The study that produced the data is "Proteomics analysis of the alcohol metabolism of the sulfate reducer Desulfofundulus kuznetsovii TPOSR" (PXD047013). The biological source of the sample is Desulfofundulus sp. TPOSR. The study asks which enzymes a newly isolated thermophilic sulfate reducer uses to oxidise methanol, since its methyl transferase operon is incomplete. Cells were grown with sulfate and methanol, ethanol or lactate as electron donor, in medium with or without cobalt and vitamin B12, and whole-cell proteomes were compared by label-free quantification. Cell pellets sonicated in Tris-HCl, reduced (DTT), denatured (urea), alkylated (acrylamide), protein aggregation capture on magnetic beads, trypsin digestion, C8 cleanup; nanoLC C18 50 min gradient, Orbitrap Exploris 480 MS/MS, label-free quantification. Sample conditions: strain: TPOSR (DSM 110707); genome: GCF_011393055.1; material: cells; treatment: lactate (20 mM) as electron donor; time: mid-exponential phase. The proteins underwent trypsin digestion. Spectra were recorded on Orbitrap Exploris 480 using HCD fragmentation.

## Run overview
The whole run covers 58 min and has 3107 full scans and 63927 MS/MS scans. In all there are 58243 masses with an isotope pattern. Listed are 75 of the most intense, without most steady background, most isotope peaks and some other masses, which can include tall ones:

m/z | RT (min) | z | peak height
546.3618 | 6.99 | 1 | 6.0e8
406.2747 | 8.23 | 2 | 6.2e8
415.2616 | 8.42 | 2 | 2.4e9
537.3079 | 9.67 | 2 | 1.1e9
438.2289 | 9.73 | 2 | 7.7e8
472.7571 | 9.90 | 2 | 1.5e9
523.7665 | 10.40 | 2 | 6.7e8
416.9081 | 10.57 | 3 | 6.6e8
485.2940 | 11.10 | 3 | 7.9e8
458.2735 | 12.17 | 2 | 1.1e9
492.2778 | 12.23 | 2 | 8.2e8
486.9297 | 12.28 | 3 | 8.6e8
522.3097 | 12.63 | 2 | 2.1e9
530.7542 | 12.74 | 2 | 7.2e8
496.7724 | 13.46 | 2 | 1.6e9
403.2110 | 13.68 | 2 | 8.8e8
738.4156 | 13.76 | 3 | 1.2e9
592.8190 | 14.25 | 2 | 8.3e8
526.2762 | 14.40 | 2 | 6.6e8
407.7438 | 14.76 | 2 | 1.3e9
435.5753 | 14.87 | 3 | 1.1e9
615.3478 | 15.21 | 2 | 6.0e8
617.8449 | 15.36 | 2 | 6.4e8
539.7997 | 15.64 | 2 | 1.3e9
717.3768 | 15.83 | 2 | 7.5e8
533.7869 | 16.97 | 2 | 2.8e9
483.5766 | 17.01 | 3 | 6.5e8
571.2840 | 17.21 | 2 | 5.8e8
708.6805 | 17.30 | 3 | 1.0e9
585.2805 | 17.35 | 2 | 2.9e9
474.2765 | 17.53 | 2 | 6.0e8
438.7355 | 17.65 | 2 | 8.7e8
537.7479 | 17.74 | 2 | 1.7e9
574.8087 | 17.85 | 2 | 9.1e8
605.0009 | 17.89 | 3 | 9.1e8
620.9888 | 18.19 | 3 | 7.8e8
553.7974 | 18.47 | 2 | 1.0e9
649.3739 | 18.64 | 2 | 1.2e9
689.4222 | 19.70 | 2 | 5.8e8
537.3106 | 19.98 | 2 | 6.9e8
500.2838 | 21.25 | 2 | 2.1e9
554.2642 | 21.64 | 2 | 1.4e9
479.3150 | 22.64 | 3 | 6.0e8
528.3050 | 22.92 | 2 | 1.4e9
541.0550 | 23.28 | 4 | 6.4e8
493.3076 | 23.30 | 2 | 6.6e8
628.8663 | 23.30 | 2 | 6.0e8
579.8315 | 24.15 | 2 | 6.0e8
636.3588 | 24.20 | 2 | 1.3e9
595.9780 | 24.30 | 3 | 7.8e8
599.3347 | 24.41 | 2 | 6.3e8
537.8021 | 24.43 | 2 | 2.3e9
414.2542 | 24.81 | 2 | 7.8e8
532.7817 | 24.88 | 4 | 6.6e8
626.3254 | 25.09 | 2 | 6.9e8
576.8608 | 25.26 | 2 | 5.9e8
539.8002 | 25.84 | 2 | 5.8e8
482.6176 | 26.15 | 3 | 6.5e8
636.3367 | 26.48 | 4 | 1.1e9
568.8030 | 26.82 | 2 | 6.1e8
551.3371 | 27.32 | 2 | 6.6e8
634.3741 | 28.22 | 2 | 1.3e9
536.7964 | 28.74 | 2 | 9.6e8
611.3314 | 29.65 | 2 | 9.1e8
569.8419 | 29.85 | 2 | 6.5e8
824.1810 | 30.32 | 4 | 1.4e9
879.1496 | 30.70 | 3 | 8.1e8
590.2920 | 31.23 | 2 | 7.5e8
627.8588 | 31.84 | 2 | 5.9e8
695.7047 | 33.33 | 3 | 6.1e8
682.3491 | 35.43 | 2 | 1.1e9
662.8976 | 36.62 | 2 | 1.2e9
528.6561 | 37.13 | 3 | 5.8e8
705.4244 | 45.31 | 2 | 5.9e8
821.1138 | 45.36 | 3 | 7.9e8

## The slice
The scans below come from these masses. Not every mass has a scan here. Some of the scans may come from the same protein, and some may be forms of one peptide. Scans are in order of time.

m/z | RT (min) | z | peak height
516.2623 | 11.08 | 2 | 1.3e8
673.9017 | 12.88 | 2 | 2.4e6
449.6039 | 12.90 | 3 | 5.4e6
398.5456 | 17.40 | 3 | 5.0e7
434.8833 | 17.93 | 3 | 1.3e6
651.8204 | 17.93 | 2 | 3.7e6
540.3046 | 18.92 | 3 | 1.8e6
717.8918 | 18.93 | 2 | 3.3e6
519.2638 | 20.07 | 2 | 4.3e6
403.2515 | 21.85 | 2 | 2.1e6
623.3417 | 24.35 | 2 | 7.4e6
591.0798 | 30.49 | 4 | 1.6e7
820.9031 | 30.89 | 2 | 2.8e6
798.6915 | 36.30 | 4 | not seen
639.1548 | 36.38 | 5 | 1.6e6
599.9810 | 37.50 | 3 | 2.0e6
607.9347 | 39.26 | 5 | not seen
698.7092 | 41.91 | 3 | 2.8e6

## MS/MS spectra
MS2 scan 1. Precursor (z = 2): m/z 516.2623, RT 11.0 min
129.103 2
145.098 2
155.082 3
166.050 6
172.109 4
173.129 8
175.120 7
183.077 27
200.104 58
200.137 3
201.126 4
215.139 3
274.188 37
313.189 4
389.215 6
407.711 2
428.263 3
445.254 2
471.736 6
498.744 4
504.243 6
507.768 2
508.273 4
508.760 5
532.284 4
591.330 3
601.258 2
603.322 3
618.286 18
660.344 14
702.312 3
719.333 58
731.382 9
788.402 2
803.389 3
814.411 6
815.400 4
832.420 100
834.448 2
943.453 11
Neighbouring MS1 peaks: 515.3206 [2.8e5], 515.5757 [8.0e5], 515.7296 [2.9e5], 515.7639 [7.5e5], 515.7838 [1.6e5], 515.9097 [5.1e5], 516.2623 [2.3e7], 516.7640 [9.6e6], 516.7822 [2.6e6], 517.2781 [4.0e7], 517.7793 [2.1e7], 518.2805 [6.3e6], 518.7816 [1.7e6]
Rank 1: AQLTNDDVR (confidence 0.99)
Fragment ions: 832.420 y7; 719.333 y6; 200.104 b2; 274.188 y2; 183.077 b2-17; 618.286 y5; 943.453 y8-17; 175.120 y1; 471.736 y8-18(2+); 389.215 y3; 814.411 y7-18; 504.243 y4; 815.400 y7-17; 313.189 b3; 172.109 a2; 215.139 int(LT); 702.312 y6-17; 407.711 y7-18(2+); 601.258 y5-17

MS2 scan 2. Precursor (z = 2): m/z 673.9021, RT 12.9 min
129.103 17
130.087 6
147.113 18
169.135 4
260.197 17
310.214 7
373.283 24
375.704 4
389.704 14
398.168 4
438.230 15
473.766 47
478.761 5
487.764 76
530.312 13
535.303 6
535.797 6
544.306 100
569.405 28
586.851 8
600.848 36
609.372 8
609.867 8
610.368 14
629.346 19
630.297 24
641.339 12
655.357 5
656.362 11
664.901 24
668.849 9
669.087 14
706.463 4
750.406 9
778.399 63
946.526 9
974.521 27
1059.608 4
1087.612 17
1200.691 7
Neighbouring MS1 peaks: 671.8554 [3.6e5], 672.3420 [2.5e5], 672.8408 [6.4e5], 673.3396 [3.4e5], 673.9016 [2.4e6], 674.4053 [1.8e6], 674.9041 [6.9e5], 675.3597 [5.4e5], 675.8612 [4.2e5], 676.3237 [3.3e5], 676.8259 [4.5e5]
Rank 1: EAGRVQHPVLLK (confidence 0.99)
Fragment ions: 544.306 b10(2+); 487.764 b9(2+); 778.399 b7; 600.848 b11(2+); 569.405 y5; 974.521 b9; 664.901 prec-18(2+); 373.283 y3; 147.113 y1; 129.103 y1-18; 260.197 y2; 1087.612 b10; 438.230 b8(2+); 389.704 b7(2+); 641.339 b6; 946.526 a9; 750.406 a7; 310.214 int(PVL); 1200.691 b11; 535.303 b10-18(2+); 130.087 y1-17; 535.797 b10-17(2+); 478.761 b9-18(2+); 706.463 y6; 1059.608 a10

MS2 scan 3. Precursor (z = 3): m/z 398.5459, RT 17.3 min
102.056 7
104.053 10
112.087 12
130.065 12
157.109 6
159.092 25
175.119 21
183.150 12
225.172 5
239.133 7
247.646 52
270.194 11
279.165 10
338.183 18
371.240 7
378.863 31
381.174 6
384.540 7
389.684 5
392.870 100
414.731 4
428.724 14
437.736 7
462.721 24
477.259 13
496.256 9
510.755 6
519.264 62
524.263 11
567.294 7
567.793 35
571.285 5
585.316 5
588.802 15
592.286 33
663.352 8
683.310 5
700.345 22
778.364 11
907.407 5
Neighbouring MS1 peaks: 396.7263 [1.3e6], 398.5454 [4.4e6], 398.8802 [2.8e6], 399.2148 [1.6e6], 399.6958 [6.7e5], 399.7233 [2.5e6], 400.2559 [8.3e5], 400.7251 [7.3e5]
Rank 1: RIEWDRYR (confidence 0.99)
Fragment ions: 392.870 prec-17(3+); 519.264 y7(2+); 247.646 y3(2+); 592.286 y4-17; 159.092 immonium W; 462.721 y6(2+); 700.345 b5; 175.119 y1; 338.183 y2; 428.724 b6(2+); 477.259 y3-17; 112.087 immonium R-17; 270.194 b2; 778.364 y5-17; 102.056 immonium E; 239.133 y3-17(2+); 371.240 a3; 510.755 y7-17(2+); 157.109 y1-18; 907.407 y6-17; 585.316 b4; 683.310 b5-17; 389.684 y5-17(2+)

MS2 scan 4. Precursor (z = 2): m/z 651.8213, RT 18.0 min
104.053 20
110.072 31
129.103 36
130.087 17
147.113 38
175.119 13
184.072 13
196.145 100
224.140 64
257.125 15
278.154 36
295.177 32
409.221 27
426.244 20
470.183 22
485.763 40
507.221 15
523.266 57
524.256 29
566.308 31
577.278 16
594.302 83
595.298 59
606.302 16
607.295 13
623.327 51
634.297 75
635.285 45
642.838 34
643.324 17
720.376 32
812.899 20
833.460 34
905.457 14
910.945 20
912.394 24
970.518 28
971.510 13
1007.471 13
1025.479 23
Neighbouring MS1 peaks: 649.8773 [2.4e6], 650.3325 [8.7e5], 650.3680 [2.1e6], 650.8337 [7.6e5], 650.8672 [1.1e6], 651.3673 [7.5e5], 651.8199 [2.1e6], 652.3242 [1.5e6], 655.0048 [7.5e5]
Rank 1: GSGMHLNQSLMK (confidence 0.99)
Fragment ions: 485.763 y8(2+); 147.113 y1; 278.154 y2; 129.103 y1-18; 833.460 y7; 720.376 y6; 110.072 immonium H; 970.518 y8; 912.394 b9; 1025.479 b10; 470.183 b5; 104.053 immonium M; 130.087 y1-17; 184.072 b3-18; 1007.471 b10-18

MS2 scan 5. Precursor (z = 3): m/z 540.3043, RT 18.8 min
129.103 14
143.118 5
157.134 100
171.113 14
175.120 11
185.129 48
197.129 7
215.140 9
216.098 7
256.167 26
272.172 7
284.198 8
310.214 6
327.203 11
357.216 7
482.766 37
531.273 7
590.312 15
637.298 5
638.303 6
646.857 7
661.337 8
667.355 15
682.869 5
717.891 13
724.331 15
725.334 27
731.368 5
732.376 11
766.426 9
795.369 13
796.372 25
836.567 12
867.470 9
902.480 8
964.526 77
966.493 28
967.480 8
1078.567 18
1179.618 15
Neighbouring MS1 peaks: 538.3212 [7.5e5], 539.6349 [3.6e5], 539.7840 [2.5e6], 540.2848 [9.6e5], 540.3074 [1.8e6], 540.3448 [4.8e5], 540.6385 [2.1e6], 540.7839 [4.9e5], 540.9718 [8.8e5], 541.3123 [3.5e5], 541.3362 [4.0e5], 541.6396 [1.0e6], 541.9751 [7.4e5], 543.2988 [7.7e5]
Rank 1: AIAAITNPTVNSYKR (confidence 0.99)
Fragment ions: 157.134 a2; 964.526 y8; 185.129 b2; 482.766 y8(2+); 256.167 b3; 1078.567 y9; 590.312 y10(2+); 667.355 y5; 1179.618 y10; 717.891 y13(2+); 327.203 b4; 175.120 y1; 867.470 y7; 766.426 y6; 215.140 int(IT); 216.098 int(TN); 531.273 y9-17(2+); 646.857 y11(2+); 357.216 int(AAIT); 197.129 int(IT-18)

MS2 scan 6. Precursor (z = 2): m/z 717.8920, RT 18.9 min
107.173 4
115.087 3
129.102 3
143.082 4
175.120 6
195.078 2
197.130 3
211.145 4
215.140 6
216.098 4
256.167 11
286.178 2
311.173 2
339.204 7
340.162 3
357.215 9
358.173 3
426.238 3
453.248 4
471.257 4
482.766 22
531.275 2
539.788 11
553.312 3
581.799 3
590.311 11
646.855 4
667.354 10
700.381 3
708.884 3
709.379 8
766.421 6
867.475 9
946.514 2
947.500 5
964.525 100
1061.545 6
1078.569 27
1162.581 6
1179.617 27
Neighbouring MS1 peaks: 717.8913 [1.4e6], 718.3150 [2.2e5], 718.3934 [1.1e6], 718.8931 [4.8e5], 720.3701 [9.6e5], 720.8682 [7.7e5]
Relative to scan 5, the neutral mass is about 184.12 Da lighter. Recurring here: that scan's y6, y7, y8, y8(2+), y9, y10, y10(2+) and y11(2+). Shifted by that mass: scan 5's b4 to 143.082 (b2 here).
Rank 1: AAITNPTVNSYKR (confidence 0.99)
Fragment ions: 964.525 y8; 1078.569 y9; 1179.617 y10; 482.766 y8(2+); 256.167 b3; 590.311 y10(2+); 539.788 y9(2+); 667.354 y5; 867.475 y7; 357.215 b4; 709.379 prec-17(2+); 339.204 b4-18; 766.421 y6; 215.140 int(IT); 1061.545 y9-17; 175.120 y1; 1162.581 y10-17; 947.500 y8-17; 453.248 b5-18; 216.098 int(TN); 143.082 b2; 646.855 y11(2+); 471.257 b5; 553.312 y4; 581.799 y10-17(2+); 708.884 prec-18(2+); 197.130 int(IT-18); 426.238 int(ITNP); 115.087 a2; 946.514 y8-18; 531.275 y9-17(2+); 286.178 int(AIT)

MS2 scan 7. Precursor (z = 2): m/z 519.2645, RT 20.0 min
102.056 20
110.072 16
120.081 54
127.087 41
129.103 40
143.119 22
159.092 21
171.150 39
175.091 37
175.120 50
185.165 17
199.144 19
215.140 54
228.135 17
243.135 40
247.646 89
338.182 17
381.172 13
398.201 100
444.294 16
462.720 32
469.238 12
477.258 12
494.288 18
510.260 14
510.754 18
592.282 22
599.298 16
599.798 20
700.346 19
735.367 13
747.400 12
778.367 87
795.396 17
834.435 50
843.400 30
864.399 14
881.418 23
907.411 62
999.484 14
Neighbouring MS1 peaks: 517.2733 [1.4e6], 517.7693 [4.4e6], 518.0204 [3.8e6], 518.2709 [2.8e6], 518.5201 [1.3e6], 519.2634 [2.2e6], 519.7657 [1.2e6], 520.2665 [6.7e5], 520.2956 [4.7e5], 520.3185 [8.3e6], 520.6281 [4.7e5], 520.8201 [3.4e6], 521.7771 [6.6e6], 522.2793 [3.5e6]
Against scan 3, this peptide measures about 156.10 Da lighter. The peaks in common include that scan's y1, y2 and y6(2+).
Rank 1: IEWDRYR (confidence 0.99)
Fragment ions: 398.201 y5(2+); 778.367 y5-17; 907.411 y6-17; 215.140 a2; 175.120 y1; 243.135 b2; 462.720 y6(2+); 592.282 y4-17; 159.092 immonium W; 102.056 immonium E; 700.346 b5; 510.754 prec-17(2+); 494.288 y3; 795.396 y5; 338.182 y2; 510.260 prec-18(2+); 477.258 y3-17

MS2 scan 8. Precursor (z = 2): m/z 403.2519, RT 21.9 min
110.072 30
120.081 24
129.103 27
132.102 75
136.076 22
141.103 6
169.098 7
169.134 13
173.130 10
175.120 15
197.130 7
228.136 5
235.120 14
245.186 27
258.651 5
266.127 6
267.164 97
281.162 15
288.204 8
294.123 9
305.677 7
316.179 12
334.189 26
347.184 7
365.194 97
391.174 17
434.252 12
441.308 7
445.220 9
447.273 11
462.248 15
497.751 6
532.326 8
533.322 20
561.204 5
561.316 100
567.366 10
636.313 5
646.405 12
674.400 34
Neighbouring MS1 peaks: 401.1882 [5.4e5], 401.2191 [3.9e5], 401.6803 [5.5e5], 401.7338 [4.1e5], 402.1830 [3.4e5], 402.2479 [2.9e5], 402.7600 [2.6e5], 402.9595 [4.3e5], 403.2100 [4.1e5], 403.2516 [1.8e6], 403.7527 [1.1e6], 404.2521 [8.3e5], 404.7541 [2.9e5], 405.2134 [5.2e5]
Rank 1: VQHPVLL (confidence 0.95)
Fragment ions: 561.316 b5; 365.194 b3; 132.102 y1; 674.400 b6; 110.072 immonium H; 245.186 y2; 334.189 int(HPV); 533.322 a5; 462.248 b4; 281.162 b5(2+); 235.120 int(HP); 169.134 int(PV-28); 434.252 a4; 646.405 a6; 447.273 int(HPVL); 445.220 b4-17; 197.130 int(PV); 441.308 y4; 347.184 b3-18; 266.127 int(QH); 228.136 b2

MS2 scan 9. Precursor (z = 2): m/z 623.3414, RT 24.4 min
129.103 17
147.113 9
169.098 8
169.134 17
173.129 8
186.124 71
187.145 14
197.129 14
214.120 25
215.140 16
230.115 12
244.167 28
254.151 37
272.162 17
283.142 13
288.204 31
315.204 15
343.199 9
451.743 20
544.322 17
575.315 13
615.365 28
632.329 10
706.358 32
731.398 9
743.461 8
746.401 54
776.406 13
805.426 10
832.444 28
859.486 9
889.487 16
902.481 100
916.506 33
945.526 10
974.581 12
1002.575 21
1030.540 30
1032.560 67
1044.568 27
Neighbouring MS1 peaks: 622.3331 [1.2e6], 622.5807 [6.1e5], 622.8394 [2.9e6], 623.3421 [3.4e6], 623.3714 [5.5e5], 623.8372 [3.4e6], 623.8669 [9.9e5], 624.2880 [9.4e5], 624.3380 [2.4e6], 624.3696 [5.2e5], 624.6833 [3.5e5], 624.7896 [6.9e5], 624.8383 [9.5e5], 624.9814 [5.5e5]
Rank 1: NVSITVEQLDK (confidence 0.99)
Fragment ions: 186.124 a2; 1032.560 y9; 832.444 y7; 214.120 b2; 129.103 y1-18; 283.142 b3-18; 945.526 y8; 632.329 y5; 147.113 y1; 731.398 y6
Further peaks fit a co-eluting peptide: LTGAPVMATDLR (2+), giving 215.140 b2; 272.162 b3; 288.204 y2; 343.199 b4; 575.315 y5; 706.358 y6; 805.426 y7; 902.481 y8; 1030.540 y10

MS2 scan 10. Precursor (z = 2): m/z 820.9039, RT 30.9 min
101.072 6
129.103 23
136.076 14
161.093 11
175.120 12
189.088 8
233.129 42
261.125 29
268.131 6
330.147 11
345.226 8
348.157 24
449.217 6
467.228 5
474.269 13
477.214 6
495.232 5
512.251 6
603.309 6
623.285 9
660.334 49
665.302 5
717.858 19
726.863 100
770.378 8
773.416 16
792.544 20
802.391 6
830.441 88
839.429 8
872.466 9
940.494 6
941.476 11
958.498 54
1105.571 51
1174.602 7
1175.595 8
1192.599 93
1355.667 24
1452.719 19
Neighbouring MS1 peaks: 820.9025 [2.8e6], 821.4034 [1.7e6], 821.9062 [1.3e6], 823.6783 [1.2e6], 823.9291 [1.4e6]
Rank 1: TSPYSFQGLGEEGLR (confidence 0.99)
Fragment ions: 726.863 y13(2+); 1192.599 y11; 830.441 y8; 958.498 y9; 1105.571 y10; 660.334 y6; 233.129 int(PY-28); 261.125 int(PY); 348.157 int(SPY); 1355.667 y12; 717.858 y13-18(2+); 1452.719 y13; 773.416 y7; 136.076 immonium Y; 474.269 y4; 175.120 y1; 161.093 a2; 330.147 int(SPY-18); 941.476 y9-17; 623.285 int(PYSFQ); 1175.595 y11-18 13C; 770.378 y14(2+); 189.088 b2; 345.226 y3; 1174.602 y11-18; 268.131 b3-18; 940.494 y9-18; 603.309 y5; 101.072 immonium Q; 665.302 b6-18

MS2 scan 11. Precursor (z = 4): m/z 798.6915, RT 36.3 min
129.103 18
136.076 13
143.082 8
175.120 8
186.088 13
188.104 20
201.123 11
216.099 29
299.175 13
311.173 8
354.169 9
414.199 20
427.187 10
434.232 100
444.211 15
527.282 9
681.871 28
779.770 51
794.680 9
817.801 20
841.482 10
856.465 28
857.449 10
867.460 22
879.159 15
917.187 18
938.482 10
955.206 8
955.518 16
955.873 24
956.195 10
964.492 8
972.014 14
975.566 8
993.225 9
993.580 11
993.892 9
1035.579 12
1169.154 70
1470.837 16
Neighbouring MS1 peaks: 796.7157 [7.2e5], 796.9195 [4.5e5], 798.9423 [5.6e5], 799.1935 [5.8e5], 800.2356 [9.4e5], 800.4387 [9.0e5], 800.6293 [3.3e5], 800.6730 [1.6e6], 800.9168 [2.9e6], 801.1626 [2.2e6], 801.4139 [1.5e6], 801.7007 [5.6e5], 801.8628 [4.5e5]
Rank 1: NTLDINAIPAVKELSHLPVIADPSHGTGRR (confidence 0.90)
Fragment ions: 434.232 y8(2+); 1169.154 y22(2+); 779.770 y22(3+); 216.099 b2; 681.871 y13(2+); 867.460 y8; 414.199 int(DINA); 188.104 a2; 955.518 b18-17(2+); 879.159 y25(3+); 444.211 b4; 186.088 int(NA); 299.175 int(INA); 1035.579 y19(2+); 201.123 int(LS); 427.187 b4-17; 311.173 b3-18; 175.120 y1; 955.206 y27(3+)

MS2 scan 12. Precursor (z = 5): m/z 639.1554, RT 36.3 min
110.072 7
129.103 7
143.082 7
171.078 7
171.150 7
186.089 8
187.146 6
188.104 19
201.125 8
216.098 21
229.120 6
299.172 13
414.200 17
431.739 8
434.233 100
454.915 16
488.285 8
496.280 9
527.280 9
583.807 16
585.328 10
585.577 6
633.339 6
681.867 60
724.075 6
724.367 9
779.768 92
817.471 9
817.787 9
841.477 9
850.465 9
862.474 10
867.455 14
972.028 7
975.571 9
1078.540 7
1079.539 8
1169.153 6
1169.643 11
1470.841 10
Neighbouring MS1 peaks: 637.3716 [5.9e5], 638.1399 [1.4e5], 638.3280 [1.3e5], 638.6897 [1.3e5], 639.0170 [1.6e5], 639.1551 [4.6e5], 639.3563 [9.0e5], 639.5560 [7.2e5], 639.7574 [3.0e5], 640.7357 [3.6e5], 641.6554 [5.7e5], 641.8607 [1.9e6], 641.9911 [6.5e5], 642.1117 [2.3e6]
The same neutral mass as scan 11, in a different charge state and at about the same time. Recurring here: that scan's b2, y8, y8(2+), y13(2+), y22(2+) and y22(3+).
Rank 1: NTLDINAIPAVKELSHLPVIADPSHGTGRR (confidence 0.90)
Fragment ions: 434.233 y8(2+); 779.768 y22(3+); 681.867 y13(2+); 216.098 b2; 188.104 a2; 414.200 int(DINA); 583.807 y11(2+); 454.915 y13(3+); 867.455 y8; 299.172 int(INA); 724.367 b7-18; 817.471 y23(3+); 496.280 int(PVIAD); 850.465 y16(2+); 186.089 int(NA); 201.125 int(LS); 110.072 immonium H; 229.120 int(LD); 633.339 y12(2+); 1169.153 y22(2+)

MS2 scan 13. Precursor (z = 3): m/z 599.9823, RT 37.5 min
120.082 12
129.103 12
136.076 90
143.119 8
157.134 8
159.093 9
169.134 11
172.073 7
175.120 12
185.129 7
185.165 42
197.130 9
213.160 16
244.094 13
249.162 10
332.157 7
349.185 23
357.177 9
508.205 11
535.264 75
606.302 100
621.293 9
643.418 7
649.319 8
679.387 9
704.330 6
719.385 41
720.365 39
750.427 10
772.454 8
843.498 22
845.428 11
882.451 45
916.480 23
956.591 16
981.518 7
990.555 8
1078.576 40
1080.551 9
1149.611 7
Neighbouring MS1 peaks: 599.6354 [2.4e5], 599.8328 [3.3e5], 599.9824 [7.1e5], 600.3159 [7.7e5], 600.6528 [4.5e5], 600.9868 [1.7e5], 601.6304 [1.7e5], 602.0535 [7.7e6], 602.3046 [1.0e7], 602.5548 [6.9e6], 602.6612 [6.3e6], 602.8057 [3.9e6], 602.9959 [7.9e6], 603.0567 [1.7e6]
Rank 1: LVSGYEAPVYIAWSSR (confidence 0.99)
Fragment ions: 606.302 y5; 136.076 immonium Y; 535.264 y4; 882.451 y7; 185.165 a2; 719.385 y6; 1078.576 y9; 720.365 b7; 916.480 b9; 349.185 y3; 213.160 b2; 175.120 y1; 169.134 int(PV-28); 159.093 immonium W; 197.130 int(PV); 157.134 int(IA-28); 649.319 b6; 332.157 y3-17; 1149.611 y10; 981.518 y8; 185.129 int(IA)

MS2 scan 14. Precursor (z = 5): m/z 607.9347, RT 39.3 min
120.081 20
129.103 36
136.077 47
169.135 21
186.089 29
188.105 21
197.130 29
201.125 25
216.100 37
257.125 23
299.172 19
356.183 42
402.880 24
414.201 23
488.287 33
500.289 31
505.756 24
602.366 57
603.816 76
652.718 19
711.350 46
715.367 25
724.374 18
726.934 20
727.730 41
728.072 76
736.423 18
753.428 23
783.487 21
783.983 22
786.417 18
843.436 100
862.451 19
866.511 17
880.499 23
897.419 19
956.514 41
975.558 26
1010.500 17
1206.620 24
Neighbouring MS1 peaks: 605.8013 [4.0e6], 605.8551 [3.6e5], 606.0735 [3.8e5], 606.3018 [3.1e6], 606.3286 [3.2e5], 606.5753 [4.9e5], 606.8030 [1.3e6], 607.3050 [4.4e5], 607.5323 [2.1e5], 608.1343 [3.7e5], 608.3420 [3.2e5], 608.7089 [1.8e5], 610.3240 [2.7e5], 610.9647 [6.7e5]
Against scan 11, this peptide measures about 156.10 Da lighter. Recurring here: that scan's b2. Moved by the same mass, divided by the ion's charge: scan 11's y8 to 711.350 (y7 here), y8(2+) to 356.183 (y7(2+) here), y13(2+) to 603.816 (y12(2+) here), y22(3+) to 727.730 (y21(3+) here).
Rank 1: NTLDINAIPAVKELSHLPVIADPSHGTGR (confidence 0.60) or another sequence or form (confidence 0.40)
Fragment ions: 603.816 y12(2+); 711.350 y7; 356.183 y7(2+); 727.730 y21(3+); 216.100 b2; 1206.620 y12; 505.756 y10(2+); 402.880 y12(3+); 414.201 int(DINA); 188.105 a2; 299.172 int(INA); 897.419 y9; 724.374 b7-18; 1010.500 y10
Further peaks fit a co-eluting peptide: NAAILAAQIIGATNPEVR (3+), giving 186.089 b2; 257.125 b3; 753.428 b8; 786.417 y7; 843.436 y8; 866.511 b9; 956.514 y9

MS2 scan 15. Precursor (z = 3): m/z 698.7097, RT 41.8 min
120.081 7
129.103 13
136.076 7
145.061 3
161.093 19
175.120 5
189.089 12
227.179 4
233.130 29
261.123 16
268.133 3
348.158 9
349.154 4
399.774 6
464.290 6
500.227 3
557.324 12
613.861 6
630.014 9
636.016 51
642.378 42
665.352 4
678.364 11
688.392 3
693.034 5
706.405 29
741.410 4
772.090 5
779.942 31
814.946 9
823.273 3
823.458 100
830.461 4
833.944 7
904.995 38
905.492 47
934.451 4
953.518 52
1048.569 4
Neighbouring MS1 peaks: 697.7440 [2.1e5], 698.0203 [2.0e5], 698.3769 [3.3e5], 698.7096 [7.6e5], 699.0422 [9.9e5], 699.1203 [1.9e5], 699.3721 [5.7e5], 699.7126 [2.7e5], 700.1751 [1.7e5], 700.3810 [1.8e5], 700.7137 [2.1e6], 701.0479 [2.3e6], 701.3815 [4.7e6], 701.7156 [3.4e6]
Against scan 10, the neutral mass is about 453.31 Da heavier. Shared peaks include scan 10's b2 and y1. Shifted by that mass, divided by the ion's charge: scan 10's y13(2+) to 953.518 (y17(2+) here).
Rank 1: TSPYSFQGLGEEGLRILAR (confidence 0.99)
Fragment ions: 823.458 y15(2+); 953.518 y17(2+); 636.016 y17(3+); 905.492 y16(2+) 13C; 642.378 y12(2+); 904.995 y16(2+); 779.942 y14(2+); 233.130 int(PY-28); 706.405 y13(2+); 161.093 a2; 261.123 int(PY); 557.324 y10(2+); 189.089 b2; 814.946 y15-17(2+); 348.158 int(SPY); 120.081 immonium F; 136.076 immonium Y; 464.290 y8(2+); 613.861 y11(2+); 399.774 y7(2+); 175.120 y1; 693.034 prec-17(3+); 227.179 int(IL); 268.133 b3-18

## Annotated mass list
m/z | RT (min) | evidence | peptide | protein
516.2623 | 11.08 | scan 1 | AQLTNDDVR | Glutamine synthetase (A0A1M6JKN4)
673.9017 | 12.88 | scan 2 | EAGRVQHPVLLK | 3-deoxy-D-arabinoheptulosonate-7-phosphate synthase (A0A1M6HH68)
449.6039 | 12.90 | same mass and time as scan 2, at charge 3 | EAGRVQHPVLLK | 3-deoxy-D-arabinoheptulosonate-7-phosphate synthase (A0A1M6HH68)
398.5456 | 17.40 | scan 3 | RIEWDRYR | Glutamine synthetase (A0A1M6JKN4)
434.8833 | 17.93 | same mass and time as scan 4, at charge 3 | GSGMHLNQSLMK | Glutamine synthetase (A0A1M6JKN4)
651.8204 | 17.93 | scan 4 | GSGMHLNQSLMK | Glutamine synthetase (A0A1M6JKN4)
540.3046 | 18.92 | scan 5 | AIAAITNPTVNSYKR | Glutamine synthetase (A0A1M6JKN4)
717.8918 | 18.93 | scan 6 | AAITNPTVNSYKR | Glutamine synthetase (A0A1M6JKN4)
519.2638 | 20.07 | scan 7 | IEWDRYR | Glutamine synthetase (A0A1M6JKN4)
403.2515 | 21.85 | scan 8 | VQHPVLL | 3-deoxy-D-arabinoheptulosonate-7-phosphate synthase (A0A1M6HH68)
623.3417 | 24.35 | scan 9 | NVSITVEQLDK | Glutamine synthetase (A0A1M6JKN4)
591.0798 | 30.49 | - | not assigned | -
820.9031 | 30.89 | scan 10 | TSPYSFQGLGEEGLR | 3-deoxy-D-arabinoheptulosonate-7-phosphate synthase (A0A1M6HH68)
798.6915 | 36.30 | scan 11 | NTLDINAIPAVKELSHLPVIADPSHGTGRR | 3-deoxy-D-arabinoheptulosonate-7-phosphate synthase (A0A1M6HH68)
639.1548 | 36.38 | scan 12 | NTLDINAIPAVKELSHLPVIADPSHGTGRR | 3-deoxy-D-arabinoheptulosonate-7-phosphate synthase (A0A1M6HH68)
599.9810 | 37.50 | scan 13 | LVSGYEAPVYIAWSSR | Glutamine synthetase (A0A1M6JKN4)
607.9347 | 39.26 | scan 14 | NTLDINAIPAVKELSHLPVIADPSHGTGR (uncertain) | 3-deoxy-D-arabinoheptulosonate-7-phosphate synthase (A0A1M6HH68), if the peptide is right
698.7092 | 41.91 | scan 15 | TSPYSFQGLGEEGLRILAR | 3-deoxy-D-arabinoheptulosonate-7-phosphate synthase (A0A1M6HH68)

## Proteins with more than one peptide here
- Scans 1, 3, 4, 5, 6, 7, 9 and 13: 8 peptides of Glutamine synthetase (SAMN02745219_02635, A0A1M6JKN4, Desulfofundulus thermosubterraneus). These scans cover residues 2-10, 34-44, 240-251, 283-313 and 421-428 of its 443 residues.
- Scans 2, 8, 10, 11, 12 and 15: 5 peptides of 3-deoxy-D-arabinoheptulosonate-7-phosphate synthase (SAMN02745219_02015, A0A1M6HH68, Desulfofundulus thermosubterraneus). These scans cover residues 69-87, 131-142 and 183-212 of its 273 residues. Scan 14 may belong here too.